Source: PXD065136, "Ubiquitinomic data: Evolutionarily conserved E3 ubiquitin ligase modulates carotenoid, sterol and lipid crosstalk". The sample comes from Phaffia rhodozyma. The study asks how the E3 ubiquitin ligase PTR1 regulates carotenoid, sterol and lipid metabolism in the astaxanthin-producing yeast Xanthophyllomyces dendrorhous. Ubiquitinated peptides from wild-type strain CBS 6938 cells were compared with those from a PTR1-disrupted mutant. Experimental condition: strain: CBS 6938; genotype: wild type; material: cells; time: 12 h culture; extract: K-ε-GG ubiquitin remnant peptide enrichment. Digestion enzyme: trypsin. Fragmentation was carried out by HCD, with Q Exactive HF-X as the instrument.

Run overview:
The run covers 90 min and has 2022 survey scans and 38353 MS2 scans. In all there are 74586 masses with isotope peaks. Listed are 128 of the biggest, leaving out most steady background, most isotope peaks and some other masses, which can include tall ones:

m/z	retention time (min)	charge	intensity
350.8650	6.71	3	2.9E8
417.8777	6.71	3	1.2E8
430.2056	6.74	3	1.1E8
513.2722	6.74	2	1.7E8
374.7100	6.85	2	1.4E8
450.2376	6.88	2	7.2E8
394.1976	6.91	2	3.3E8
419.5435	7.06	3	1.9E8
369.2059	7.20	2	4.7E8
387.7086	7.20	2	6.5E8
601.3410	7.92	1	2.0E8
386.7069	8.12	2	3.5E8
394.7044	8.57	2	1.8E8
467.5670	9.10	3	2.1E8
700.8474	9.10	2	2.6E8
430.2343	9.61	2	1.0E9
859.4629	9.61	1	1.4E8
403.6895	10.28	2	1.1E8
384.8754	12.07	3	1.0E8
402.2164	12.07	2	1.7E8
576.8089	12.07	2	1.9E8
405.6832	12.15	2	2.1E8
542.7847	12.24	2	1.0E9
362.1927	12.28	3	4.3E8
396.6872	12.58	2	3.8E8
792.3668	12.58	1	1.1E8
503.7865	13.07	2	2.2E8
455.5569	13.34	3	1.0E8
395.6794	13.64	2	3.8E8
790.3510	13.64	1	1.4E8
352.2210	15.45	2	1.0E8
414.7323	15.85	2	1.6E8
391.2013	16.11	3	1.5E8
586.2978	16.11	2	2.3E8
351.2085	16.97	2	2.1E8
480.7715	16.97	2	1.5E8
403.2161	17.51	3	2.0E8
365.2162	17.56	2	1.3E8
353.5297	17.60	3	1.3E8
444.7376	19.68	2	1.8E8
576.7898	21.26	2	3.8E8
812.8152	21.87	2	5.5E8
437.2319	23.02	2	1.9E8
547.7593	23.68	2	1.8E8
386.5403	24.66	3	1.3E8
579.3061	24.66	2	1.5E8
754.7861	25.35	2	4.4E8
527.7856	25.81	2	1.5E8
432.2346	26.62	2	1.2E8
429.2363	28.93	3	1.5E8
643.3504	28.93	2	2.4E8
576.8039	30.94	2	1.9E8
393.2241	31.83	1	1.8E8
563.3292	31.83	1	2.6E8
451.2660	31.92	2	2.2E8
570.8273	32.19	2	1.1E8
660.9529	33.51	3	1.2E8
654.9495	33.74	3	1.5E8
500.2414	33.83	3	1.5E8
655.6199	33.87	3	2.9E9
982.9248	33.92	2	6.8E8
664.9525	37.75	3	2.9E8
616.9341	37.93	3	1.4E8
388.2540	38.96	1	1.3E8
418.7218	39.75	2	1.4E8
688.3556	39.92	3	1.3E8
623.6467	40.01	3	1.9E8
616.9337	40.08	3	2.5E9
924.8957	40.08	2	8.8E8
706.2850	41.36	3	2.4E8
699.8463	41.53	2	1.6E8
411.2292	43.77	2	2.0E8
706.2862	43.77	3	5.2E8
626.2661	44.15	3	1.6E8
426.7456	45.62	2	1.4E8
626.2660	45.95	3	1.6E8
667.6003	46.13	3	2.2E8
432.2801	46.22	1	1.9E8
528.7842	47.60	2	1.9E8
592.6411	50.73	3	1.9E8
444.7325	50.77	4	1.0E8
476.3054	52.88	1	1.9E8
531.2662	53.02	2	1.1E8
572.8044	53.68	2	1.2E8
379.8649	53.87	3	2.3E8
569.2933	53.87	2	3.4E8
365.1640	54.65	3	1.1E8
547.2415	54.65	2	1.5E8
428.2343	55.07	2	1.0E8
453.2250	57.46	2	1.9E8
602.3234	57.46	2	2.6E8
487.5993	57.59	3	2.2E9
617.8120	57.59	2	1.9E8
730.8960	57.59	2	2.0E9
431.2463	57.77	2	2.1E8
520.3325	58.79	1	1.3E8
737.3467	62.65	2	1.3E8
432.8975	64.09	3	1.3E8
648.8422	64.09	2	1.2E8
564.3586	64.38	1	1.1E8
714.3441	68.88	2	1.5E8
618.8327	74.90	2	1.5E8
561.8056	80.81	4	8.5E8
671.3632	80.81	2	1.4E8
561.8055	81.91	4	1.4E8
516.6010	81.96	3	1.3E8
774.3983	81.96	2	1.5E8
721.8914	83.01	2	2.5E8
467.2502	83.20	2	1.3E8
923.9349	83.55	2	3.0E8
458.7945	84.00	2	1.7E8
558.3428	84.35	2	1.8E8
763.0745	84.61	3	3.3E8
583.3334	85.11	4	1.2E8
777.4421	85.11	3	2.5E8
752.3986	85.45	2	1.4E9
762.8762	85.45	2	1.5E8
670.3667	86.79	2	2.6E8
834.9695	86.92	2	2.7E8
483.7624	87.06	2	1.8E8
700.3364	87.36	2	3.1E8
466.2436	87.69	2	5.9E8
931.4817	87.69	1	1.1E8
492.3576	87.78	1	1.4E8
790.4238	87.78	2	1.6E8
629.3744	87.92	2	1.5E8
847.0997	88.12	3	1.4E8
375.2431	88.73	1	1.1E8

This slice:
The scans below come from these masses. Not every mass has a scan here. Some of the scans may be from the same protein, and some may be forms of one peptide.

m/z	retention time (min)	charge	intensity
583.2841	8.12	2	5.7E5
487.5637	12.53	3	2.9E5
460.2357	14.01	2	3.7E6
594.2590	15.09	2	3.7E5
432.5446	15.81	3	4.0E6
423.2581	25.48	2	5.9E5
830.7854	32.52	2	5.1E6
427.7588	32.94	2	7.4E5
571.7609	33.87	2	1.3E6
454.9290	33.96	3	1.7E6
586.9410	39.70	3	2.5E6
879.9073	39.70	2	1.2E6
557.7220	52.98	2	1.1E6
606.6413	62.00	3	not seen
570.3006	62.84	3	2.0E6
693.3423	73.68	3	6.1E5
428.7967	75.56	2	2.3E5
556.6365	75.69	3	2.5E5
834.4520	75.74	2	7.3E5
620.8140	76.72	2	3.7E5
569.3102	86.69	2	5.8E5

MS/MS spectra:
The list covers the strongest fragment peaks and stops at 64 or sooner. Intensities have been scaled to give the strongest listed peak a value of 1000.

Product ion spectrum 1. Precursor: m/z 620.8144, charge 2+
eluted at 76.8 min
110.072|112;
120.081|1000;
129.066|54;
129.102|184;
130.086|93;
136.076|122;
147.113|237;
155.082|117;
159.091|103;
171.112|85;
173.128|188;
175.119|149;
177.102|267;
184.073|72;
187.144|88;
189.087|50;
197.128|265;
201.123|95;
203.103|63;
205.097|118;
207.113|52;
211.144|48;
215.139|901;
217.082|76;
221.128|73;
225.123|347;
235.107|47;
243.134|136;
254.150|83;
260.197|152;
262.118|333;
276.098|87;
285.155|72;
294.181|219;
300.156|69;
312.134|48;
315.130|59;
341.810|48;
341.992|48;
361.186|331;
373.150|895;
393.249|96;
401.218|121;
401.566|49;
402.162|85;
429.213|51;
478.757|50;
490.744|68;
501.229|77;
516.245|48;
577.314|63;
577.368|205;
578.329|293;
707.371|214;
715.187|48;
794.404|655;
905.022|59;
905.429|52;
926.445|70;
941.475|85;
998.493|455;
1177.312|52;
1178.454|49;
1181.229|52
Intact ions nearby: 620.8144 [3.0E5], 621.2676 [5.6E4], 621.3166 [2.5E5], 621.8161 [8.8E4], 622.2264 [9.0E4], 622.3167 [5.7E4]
Candidate: ELGFSEGQVFK [high]
Protein: cytochrome-b5 reductase (CBR.2, A0A0S2RRX4, Phaffia rhodozyma)
Peak assignments:
120.081,imm. F
129.102,y(1)-H2O
130.086,y(1)-NH3
147.113,y(1)
171.112,internal LG
177.102,internal GF-CO
189.087,internal SE-CO
205.097,internal GF
207.113,internal FS-CO
215.139,a(2)
217.082,internal SE
225.123,b(2)-H2O
235.107,internal FS
243.134,b(2)
285.155,internal GQV
294.181,y(2)
300.156,b(3)
315.130,internal EGQ
393.249,y(3)
402.162,internal SEGQ
429.213,b(4)-H2O
490.744,y(9)-H2O++
516.245,b(5)-H2O
578.329,y(5)
707.371,y(6)
794.404,y(7)
941.475,y(8)
998.493,y(9)

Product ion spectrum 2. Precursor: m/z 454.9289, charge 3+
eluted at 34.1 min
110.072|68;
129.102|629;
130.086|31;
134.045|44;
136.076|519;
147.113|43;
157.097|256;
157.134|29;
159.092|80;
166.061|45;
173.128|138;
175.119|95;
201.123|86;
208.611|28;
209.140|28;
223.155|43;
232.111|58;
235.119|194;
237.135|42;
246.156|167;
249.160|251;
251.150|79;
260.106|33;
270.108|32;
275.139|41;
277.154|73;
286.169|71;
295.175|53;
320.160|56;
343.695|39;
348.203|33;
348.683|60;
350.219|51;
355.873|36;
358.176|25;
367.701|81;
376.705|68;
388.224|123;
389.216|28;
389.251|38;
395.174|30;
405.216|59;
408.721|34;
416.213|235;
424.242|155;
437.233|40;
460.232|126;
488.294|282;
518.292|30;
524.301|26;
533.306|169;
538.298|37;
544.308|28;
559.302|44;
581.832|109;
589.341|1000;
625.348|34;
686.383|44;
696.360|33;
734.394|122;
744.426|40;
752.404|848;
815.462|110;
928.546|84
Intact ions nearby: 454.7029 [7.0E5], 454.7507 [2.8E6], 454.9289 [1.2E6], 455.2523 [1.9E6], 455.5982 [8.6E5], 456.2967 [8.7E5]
Candidate: ISPHLASLKPGDK [high]
Protein: cytochrome-b5 reductase (CBR.2, A0A0S2RRX4, Phaffia rhodozyma)
Peak assignments:
110.072,imm. H
129.102,y(1)-H2O
130.086,y(1)-NH3
147.113,y(1)
173.128,a(2)
201.123,b(2)
208.611,y(4)++
355.873,y(10)+++
388.224,y(11)+++
416.213,y(4)
524.301,y(10)-H2O++
533.306,y(10)++
544.308,y(5)
581.832,y(11)++
625.348,y(12)++
744.426,y(7)
815.462,y(8)
928.546,y(9)

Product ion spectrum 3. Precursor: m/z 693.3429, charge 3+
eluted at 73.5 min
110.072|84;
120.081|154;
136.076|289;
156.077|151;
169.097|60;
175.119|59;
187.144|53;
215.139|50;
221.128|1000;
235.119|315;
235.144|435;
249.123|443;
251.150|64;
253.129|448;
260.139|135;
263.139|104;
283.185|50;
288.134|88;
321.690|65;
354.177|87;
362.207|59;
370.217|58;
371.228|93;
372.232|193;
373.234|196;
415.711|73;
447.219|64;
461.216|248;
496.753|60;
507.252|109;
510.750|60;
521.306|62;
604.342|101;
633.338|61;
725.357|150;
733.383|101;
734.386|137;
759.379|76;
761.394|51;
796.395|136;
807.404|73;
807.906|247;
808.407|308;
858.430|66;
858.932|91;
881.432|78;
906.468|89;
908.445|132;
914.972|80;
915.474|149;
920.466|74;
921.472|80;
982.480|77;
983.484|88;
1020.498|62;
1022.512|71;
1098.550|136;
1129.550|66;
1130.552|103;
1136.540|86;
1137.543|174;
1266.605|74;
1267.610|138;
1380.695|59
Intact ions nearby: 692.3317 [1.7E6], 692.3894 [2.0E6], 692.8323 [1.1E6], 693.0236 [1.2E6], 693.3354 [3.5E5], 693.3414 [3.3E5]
Candidate: YVPGALDHGIC[+57.0215]VAGGSGITPH [fairly high]
Protein: cytochrome-b5 reductase (CBR.2, A0A0S2RRX4, Phaffia rhodozyma)
Peak assignments:
110.072,imm. H
136.076,imm. Y
156.077,y(1)
235.119,y(2)-H2O
235.144,a(2)
253.129,y(2)
263.139,b(2)
354.177,y(3)
725.357,y(8)
796.395,y(9)
908.445,y(19)++

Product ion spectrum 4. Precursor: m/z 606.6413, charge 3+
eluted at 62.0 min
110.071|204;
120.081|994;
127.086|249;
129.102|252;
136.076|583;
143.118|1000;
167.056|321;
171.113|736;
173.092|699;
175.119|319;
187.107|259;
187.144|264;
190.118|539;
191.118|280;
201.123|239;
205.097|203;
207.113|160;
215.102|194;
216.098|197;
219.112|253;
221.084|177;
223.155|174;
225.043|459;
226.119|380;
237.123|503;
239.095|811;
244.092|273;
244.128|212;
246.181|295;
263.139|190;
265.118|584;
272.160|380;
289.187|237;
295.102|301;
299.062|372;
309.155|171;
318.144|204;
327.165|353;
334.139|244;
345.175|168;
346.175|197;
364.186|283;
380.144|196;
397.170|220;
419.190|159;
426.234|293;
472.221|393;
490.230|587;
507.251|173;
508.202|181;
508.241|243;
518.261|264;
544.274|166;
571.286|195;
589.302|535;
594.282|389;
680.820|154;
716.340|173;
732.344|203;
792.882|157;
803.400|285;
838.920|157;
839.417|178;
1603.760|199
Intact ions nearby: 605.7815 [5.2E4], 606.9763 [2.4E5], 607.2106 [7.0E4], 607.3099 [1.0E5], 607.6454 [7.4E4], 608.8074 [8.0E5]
Candidate: no confident match

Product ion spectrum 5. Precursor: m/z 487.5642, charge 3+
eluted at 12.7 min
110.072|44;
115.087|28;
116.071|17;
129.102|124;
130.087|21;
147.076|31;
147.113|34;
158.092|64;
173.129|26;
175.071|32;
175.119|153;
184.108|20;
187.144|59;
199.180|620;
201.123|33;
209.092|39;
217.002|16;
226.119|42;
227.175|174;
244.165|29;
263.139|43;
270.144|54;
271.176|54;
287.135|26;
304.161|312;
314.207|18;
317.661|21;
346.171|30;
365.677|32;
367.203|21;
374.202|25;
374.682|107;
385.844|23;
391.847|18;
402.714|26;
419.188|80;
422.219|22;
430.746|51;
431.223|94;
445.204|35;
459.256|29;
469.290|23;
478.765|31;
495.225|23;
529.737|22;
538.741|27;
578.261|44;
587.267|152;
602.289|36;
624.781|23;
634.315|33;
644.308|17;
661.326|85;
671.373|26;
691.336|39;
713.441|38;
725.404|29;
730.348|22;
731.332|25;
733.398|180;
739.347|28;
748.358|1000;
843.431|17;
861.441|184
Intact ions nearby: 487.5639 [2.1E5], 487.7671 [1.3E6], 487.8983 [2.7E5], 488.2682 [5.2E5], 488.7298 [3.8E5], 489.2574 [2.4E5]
Candidate: SSLPSSYHSSSGHK [fairly high]
Protein: Mod5 protein sorting/negative effector of RNA Pol III synthesis (A0A0F7SQ74, Phaffia rhodozyma)
Peak assignments:
110.072,imm. H
129.102,y(1)-H2O
130.087,y(1)-NH3
147.076,a(2)
147.113,y(1)
175.071,b(2)
270.144,b(3)-H2O
391.847,y(11)+++
495.225,y(9)++
529.737,y(10)-H2O++
538.741,y(10)++
578.261,y(11)-H2O++
587.267,y(11)++
602.289,y(6)
739.347,y(7)

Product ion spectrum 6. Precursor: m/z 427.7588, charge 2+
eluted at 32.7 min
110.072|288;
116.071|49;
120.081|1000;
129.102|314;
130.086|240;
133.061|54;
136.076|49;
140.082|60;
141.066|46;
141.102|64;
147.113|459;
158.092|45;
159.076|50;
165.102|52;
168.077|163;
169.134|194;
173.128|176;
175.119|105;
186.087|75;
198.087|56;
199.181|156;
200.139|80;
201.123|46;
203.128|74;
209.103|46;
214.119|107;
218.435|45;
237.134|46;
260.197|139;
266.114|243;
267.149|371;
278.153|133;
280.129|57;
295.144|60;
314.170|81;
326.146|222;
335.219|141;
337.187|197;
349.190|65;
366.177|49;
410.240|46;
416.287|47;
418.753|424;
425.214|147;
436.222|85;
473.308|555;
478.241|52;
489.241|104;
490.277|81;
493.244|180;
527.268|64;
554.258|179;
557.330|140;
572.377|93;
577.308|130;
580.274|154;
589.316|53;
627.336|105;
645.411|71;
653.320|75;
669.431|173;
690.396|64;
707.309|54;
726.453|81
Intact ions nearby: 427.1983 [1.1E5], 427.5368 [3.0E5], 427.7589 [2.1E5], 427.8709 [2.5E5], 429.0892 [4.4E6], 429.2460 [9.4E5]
Candidate: QGPVGGVLK [high]
Protein: cytochrome-b5 reductase (CBR.2, A0A0S2RRX4, Phaffia rhodozyma)
Peak assignments:
129.102,y(1)-H2O
130.086,y(1)-NH3
147.113,y(1)
158.092,a(2)
168.077,b(2)-H2O
186.087,b(2)
214.119,internal VGG
260.197,y(2)
266.114,b(3)-NH3
335.219,y(7)++
410.240,internal PVGGV
416.287,y(4)
418.753,parent-H2O++
473.308,y(5)
478.241,b(6)-H2O
572.377,y(6)
577.308,b(7)-H2O
669.431,y(7)
690.396,b(8)-H2O
726.453,y(8)
Probable second peptide in the scan: STHVEFSGSAMK, 3+, precursor 427.54. Ions: y(2) 278.153, b(3) 326.146, y(3) 349.190, b(4) 425.214, y(4) 436.222, y(5) 493.244, b(5) 554.258, y(6) 580.274

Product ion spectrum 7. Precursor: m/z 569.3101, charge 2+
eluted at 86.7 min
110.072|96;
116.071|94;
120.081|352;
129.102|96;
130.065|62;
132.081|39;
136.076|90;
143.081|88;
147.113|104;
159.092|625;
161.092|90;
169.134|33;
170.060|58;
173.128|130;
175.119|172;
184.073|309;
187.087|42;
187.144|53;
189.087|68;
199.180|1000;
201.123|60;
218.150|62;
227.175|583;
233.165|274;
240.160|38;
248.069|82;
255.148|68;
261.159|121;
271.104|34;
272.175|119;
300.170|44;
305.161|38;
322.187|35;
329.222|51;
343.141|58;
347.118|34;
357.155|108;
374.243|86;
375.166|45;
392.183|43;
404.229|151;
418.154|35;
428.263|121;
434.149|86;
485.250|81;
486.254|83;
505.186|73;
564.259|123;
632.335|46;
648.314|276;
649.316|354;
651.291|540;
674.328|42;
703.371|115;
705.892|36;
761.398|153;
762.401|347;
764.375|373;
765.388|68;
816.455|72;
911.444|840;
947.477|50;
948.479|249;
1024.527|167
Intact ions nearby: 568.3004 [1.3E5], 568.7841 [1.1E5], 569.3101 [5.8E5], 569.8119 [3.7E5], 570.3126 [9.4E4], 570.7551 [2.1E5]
Candidate: ILFISC[+57.0215]WAK [high]
Protein: Mod5 protein sorting/negative effector of RNA Pol III synthesis (A0A0F7SQ74, Phaffia rhodozyma)
Peak assignments:
120.081,imm. F
129.102,y(1)-H2O
147.113,y(1)
159.092,imm. W
199.180,a(2)
201.123,y(2)-NH3
218.150,y(2)
227.175,b(2)
233.165,internal LF-CO
248.069,internal SC[+57.0215]
261.159,internal LF
347.118,internal C[+57.0215]W
374.243,b(3)
404.229,y(3)
418.154,internal C[+57.0215]WA
434.149,internal SC[+57.0215]W
505.186,internal SC[+57.0215]WA
564.259,y(4)
651.291,y(5)
764.375,y(6)
911.444,y(7)
1024.527,y(8)
Probable second peptide in the scan: STWLYYFR, 2+, precursor 568.28. Ions: y(1) 175.119, b(2) 189.087, y(2) 322.187, b(3) 375.166, y(3) 485.250, y(4) 648.314, y(5) 761.398, y(6) 947.477

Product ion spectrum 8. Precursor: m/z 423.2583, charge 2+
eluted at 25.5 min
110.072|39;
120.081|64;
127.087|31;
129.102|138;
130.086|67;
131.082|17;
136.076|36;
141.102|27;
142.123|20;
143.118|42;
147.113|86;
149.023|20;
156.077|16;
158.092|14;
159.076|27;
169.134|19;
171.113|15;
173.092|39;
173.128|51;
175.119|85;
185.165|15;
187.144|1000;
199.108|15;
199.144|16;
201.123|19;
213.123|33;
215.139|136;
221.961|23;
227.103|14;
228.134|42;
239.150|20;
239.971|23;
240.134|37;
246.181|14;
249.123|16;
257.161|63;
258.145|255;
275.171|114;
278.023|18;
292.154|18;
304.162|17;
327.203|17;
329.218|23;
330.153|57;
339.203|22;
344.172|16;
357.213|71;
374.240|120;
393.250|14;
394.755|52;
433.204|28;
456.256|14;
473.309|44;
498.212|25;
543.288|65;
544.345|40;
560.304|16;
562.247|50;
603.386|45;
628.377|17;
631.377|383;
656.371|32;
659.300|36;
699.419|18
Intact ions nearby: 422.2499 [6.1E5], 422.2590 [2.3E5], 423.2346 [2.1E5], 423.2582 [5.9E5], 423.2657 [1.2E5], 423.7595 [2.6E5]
Candidate: TLSAVVQK [high]
Protein: DNA polymerase (A0A0F7SGR0, Phaffia rhodozyma)
Peak assignments:
129.102,y(1)-H2O
130.086,y(1)-NH3
131.082,internal SA-CO
143.118,internal AV-CO
147.113,y(1)
159.076,internal SA
171.113,internal AV
173.128,internal LS-CO
187.144,a(2)
199.144,internal VV
201.123,internal LS
215.139,b(2)
228.134,internal VQ
257.161,y(2)-H2O
258.145,y(2)-NH3
275.171,y(2)
327.203,internal VVQ
357.213,y(3)-NH3
374.240,y(3)
473.309,y(4)
544.345,y(5)
631.377,y(6)

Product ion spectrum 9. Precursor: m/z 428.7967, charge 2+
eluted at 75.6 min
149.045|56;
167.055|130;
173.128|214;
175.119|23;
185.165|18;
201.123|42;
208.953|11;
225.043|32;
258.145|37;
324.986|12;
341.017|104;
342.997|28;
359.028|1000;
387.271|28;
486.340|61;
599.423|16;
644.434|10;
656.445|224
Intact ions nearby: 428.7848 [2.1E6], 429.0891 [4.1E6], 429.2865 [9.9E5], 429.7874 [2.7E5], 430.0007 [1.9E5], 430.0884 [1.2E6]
Candidate: LVLAIISK [low]
Protein: Spindle assembly checkpoint protein (A0A0F7SXW4, Phaffia rhodozyma), if the peptide is right
Peak assignments:
185.165,a(2)
644.434,y(6)
Probable second peptide in the scan: SLGLVVLR, 2+, precursor 428.78. Ions: y(1) 175.119, b(2) 201.123, b(3) 258.145, y(3) 387.271, y(4) 486.340, y(5) 599.423, y(6) 656.445

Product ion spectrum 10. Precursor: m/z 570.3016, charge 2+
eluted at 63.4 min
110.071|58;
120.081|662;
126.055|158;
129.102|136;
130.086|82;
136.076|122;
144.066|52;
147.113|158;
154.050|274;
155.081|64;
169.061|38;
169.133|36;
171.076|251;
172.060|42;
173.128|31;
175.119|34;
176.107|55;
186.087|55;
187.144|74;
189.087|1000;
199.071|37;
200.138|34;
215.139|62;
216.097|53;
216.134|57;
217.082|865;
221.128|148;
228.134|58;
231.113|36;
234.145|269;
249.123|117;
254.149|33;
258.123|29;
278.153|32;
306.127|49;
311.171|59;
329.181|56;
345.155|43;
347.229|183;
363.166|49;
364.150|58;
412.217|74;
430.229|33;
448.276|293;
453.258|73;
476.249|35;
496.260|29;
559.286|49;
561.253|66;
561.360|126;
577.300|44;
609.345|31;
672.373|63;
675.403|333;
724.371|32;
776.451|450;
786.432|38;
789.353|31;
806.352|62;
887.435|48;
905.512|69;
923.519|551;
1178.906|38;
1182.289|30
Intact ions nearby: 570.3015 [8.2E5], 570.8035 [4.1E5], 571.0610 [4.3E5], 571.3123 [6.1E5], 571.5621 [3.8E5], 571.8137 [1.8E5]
Candidate: SEFTNLTLSK [high]
Protein: cytochrome-b5 reductase (CBR.2, A0A0S2RRX4, Phaffia rhodozyma)
Peak assignments:
120.081,imm. F
129.102,y(1)-H2O
130.086,y(1)-NH3
147.113,y(1)
187.144,internal LT-CO
189.087,a(2)
199.071,b(2)-H2O
200.138,internal NL-CO
215.139,internal LT
216.097,internal TN
216.134,y(2)-H2O
217.082,b(2)
221.128,internal FT-CO
228.134,internal NL
231.113,internal FT-H2O
234.145,y(2)
249.123,internal FT
311.171,internal TNL-H2O
329.181,internal TNL
345.155,internal FTN-H2O
347.229,y(3)
363.166,internal FTN
364.150,b(3)
430.229,internal TNLT
448.276,y(4)
453.258,y(8)-H2O++
476.249,internal FTNL
561.360,y(5)
675.403,y(6)
776.451,y(7)
905.512,y(8)-H2O
923.519,y(8)

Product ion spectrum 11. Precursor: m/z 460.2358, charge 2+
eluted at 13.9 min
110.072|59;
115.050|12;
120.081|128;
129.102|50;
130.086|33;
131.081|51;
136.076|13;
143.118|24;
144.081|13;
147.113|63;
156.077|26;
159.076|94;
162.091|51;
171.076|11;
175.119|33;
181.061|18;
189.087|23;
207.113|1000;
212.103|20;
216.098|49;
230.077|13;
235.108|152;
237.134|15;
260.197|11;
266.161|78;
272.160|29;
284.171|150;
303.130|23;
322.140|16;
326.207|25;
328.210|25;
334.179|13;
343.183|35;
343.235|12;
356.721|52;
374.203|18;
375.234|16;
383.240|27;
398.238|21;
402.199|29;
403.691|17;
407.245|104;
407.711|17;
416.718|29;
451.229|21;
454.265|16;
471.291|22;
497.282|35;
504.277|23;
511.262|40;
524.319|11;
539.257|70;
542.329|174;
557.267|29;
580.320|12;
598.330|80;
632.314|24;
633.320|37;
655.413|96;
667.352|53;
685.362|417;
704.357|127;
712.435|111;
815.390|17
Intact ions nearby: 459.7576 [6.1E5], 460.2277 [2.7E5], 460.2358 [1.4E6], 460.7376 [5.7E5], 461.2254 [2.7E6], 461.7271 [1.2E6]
Candidate: SFSTNVHK [high]
Protein: Spindle assembly checkpoint protein (A0A0F7SXW4, Phaffia rhodozyma)
Peak assignments:
110.072,imm. H
120.081,imm. F
129.102,y(1)-H2O
130.086,y(1)-NH3
147.113,y(1)
171.076,internal ST-H2O
189.087,internal ST
207.113,a(2)
216.098,internal TN
235.108,b(2)
237.134,internal VH
266.161,y(2)-H2O
284.171,y(2)
303.130,internal STN
322.140,b(3)
334.179,y(6)-H2O++
343.183,y(6)++
383.240,y(3)
402.199,internal STNV
407.711,y(7)-H2O++
416.718,y(7)++
451.229,parent-H2O++
497.282,y(4)
580.320,y(5)-H2O
598.330,y(5)
667.352,y(6)-H2O
685.362,y(6)

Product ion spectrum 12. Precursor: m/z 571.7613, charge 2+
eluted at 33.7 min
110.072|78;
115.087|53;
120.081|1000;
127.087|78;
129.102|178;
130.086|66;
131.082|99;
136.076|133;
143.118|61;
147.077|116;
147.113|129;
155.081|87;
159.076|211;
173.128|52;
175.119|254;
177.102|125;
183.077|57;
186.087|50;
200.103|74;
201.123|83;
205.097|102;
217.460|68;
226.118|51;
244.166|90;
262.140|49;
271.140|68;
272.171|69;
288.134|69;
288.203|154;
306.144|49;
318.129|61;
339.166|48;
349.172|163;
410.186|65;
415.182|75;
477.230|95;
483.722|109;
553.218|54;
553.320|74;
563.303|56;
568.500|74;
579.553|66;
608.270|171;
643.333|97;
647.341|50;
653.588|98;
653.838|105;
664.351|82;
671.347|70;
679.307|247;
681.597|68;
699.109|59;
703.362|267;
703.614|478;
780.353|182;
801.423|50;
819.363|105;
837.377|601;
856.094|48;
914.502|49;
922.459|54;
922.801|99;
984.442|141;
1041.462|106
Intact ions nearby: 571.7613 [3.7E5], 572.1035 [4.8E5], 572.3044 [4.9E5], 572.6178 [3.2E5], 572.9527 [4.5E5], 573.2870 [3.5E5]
Candidate: TGFGTAMQSDK [high]
Protein: Derlin (A0A0F7SQC3, Phaffia rhodozyma)
Peak assignments:
120.081,imm. F
129.102,y(1)-H2O
130.086,y(1)-NH3
131.082,a(2)
147.113,y(1)
159.076,b(2)
177.102,internal GF-CO
205.097,internal GF
262.140,y(2)
288.134,b(3)-H2O
306.144,b(3)
349.172,y(3)
410.186,y(8)-H2O++
477.230,y(4)
483.722,y(9)-H2O++
608.270,y(5)
679.307,y(6)
780.353,y(7)
819.363,y(8)-H2O
837.377,y(8)
984.442,y(9)
1041.462,y(10)

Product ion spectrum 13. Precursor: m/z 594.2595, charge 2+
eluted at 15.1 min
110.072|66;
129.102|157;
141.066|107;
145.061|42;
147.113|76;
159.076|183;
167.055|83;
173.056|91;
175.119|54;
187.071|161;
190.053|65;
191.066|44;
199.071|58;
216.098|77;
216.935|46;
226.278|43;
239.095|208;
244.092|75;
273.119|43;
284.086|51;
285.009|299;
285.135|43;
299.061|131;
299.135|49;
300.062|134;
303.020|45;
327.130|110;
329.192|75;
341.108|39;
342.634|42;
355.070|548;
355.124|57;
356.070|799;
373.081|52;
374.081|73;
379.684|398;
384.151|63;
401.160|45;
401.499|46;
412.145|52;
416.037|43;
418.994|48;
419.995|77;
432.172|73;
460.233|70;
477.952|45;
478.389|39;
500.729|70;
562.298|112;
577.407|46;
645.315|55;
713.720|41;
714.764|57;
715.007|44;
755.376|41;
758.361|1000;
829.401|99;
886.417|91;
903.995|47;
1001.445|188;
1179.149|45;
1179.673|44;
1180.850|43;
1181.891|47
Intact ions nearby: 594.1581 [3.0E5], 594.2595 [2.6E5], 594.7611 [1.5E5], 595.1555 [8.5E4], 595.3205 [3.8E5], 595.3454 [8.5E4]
Candidate: no reliable match

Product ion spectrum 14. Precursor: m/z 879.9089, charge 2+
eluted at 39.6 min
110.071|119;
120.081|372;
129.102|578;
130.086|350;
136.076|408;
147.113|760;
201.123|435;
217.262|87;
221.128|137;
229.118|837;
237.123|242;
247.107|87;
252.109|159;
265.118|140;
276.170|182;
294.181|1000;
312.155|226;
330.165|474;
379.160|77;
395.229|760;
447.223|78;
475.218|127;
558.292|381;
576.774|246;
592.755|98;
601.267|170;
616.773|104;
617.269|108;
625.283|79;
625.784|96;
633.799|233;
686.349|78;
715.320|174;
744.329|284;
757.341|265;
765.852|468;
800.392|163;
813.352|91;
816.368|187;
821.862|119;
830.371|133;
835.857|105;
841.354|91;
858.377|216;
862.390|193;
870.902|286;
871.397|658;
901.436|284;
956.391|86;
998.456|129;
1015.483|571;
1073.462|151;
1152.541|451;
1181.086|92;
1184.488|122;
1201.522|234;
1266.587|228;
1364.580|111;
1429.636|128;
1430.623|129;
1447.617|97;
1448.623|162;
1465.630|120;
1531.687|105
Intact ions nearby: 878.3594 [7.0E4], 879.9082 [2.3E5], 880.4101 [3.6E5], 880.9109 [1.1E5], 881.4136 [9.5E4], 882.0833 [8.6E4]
Candidate: VETYNHNTNQYTFK [high]
Protein: cytochrome-b5 reductase (CBR.2, A0A0S2RRX4, Phaffia rhodozyma)
Peak assignments:
110.071,imm. H
120.081,imm. F
129.102,y(1)-H2O
130.086,y(1)-NH3
136.076,imm. Y
147.113,y(1)
201.123,a(2)
229.118,b(2)
237.123,internal TY-CO
247.107,internal TY-H2O
252.109,internal NH
265.118,internal TY
276.170,y(2)-H2O
294.181,y(2)
312.155,b(3)-H2O
330.165,b(3)
379.160,internal TYN
395.229,y(3)
475.218,b(4)-H2O
558.292,y(4)
576.774,y(9)++
592.755,b(10)-NH3++
601.267,b(10)++
625.283,y(10)-NH3++
625.784,y(10)-NH3++ iso1
633.799,y(10)++
686.349,y(5)
715.320,y(11)++
744.329,b(6)
757.341,y(12)-NH3++
765.852,y(12)++
800.392,y(6)
821.862,y(13)-NH3++
830.371,y(13)++
841.354,b(7)-NH3
858.377,b(7)
870.902,parent-H2O++
871.397,parent-NH3++
901.436,y(7)
998.456,y(8)-NH3
1015.483,y(8)
1073.462,b(9)
1152.541,y(9)
1184.488,b(10)-NH3
1201.522,b(10)
1266.587,y(10)
1364.580,b(11)
1429.636,y(11)
1447.617,b(12)-H2O
1448.623,b(12)-H2O iso1
1465.630,b(12)

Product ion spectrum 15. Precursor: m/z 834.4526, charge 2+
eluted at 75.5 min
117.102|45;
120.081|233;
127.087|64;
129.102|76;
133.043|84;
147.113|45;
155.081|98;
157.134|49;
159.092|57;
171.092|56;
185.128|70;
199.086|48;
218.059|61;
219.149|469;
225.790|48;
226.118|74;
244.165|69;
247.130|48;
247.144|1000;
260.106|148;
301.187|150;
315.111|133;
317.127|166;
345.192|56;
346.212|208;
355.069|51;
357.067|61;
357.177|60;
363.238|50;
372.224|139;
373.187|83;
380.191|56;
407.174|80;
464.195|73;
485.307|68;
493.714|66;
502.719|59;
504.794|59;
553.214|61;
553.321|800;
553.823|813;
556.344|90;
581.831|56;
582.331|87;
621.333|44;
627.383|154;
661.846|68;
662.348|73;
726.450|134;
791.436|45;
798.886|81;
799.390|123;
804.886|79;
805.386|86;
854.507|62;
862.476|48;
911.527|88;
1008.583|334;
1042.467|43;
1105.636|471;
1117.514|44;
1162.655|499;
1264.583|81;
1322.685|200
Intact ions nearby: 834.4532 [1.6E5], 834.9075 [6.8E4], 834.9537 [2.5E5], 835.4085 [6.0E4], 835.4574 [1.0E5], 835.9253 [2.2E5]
Candidate: VFVC[+57.0215]GPPGQVAAIAGPK [high]
Protein: cytochrome-b5 reductase (CBR.2, A0A0S2RRX4, Phaffia rhodozyma)
Peak assignments:
120.081,imm. F
127.087,internal GP-CO
129.102,y(1)-H2O
133.043,imm. C(cam)
147.113,y(1)
155.081,internal GP
157.134,internal AI-CO
185.128,internal AI
218.059,internal C[+57.0215]G
219.149,a(2)
226.118,internal AGP
244.165,y(2)
247.144,b(2)
260.106,internal VC[+57.0215]
301.187,y(3)
315.111,internal C[+57.0215]GP
317.127,internal VC[+57.0215]G
346.212,b(3)
372.224,y(4)
380.191,internal PPGQ
407.174,internal FVC[+57.0215]
464.195,internal FVC[+57.0215]G
485.307,y(5)
504.794,y(11)++
553.321,y(12)++
553.823,y(12)++ iso1
556.344,y(6)
581.831,y(13)++
627.383,y(7)
661.846,y(14)++
662.348,y(14)++ iso1
726.450,y(8)
854.507,y(9)
911.527,y(10)
1008.583,y(11)
1105.636,y(12)
1162.655,y(13)
1322.685,y(14)

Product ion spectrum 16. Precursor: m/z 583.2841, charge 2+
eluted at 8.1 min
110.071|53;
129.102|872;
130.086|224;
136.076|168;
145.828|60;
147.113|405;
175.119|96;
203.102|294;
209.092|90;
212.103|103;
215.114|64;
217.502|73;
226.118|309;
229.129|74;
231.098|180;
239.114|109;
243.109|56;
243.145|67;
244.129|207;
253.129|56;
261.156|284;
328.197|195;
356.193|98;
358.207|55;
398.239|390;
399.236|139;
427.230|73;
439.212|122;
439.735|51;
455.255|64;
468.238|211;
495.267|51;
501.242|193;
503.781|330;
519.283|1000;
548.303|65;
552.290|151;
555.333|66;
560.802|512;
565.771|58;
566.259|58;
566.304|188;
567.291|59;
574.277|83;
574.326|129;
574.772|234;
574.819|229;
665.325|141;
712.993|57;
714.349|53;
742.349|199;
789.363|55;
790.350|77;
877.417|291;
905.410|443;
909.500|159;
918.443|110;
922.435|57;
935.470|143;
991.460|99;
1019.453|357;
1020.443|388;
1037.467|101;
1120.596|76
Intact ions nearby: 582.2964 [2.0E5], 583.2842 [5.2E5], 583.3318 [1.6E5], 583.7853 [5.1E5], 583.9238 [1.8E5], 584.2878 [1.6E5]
Candidate: TENRPSGYNK [high]
Protein: hydroxymethylglutaryl-CoA lyase (A0A0F7SEA4, Phaffia rhodozyma)
Peak assignments:
129.102,y(1)-H2O
130.086,y(1)-NH3
136.076,imm. Y
147.113,y(1)
203.102,a(2)
231.098,b(2)
243.145,y(2)-H2O
244.129,y(2)-NH3
261.156,y(2)
468.238,y(8)++
501.242,b(4)
574.277,parent-H2O++
574.772,parent-NH3++
665.325,y(6)
714.349,a(7)
742.349,b(7)
877.417,a(8)
905.410,b(8)
918.443,y(8)-NH3
935.470,y(8)
991.460,a(9)
1019.453,b(9)

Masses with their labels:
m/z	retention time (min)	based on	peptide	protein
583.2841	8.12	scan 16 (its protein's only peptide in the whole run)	TENRPSGYNK	hydroxymethylglutaryl-CoA lyase (A0A0F7SEA4) (rests on one peptide)
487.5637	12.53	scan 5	SSLPSSYHSSSGHK	Mod5 protein sorting/negative effector of RNA Pol III synthesis (A0A0F7SQ74)
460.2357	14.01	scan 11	SFSTNVHK	Spindle assembly checkpoint protein (A0A0F7SXW4)
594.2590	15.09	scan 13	unknown	-
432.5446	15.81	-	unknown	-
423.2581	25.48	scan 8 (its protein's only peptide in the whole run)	TLSAVVQK	DNA polymerase (A0A0F7SGR0) (rests on one peptide)
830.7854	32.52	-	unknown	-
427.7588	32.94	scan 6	QGPVGGVLK	CBR.2
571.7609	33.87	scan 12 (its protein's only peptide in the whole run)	TGFGTAMQSDK	Derlin (A0A0F7SQC3) (rests on one peptide)
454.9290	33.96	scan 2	ISPHLASLKPGDK	CBR.2
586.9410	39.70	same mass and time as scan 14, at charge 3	VETYNHNTNQYTFK	CBR.2
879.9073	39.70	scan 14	VETYNHNTNQYTFK	CBR.2
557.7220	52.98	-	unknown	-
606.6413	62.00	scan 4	unknown	-
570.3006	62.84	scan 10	SEFTNLTLSK	CBR.2
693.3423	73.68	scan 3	YVPGALDHGIC[+57.0215]VAGGSGITPH	CBR.2
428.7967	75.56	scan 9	LVLAIISK (uncertain)	Spindle assembly checkpoint protein (A0A0F7SXW4), if the peptide is right
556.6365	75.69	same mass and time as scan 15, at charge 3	VFVC[+57.0215]GPPGQVAAIAGPK	CBR.2
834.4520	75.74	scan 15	VFVC[+57.0215]GPPGQVAAIAGPK	CBR.2
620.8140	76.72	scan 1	ELGFSEGQVFK	CBR.2
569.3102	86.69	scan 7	ILFISC[+57.0215]WAK	Mod5 protein sorting/negative effector of RNA Pol III synthesis (A0A0F7SQ74)

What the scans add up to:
- Scans 1, 2, 3, 6, 10, 14 and 15: 7 peptides of cytochrome-b5 reductase (CBR.2, A0A0S2RRX4, Phaffia rhodozyma). These scans cover residues 73-96, 158-170, 182-202, 289-305 and 310-329 of its 330 residues.
- Scans 5 and 7: 2 peptides of Mod5 protein sorting/negative effector of RNA Pol III synthesis (A0A0F7SQ74, Phaffia rhodozyma). These scans cover residues 326-334 and 351-364 of its 383 residues.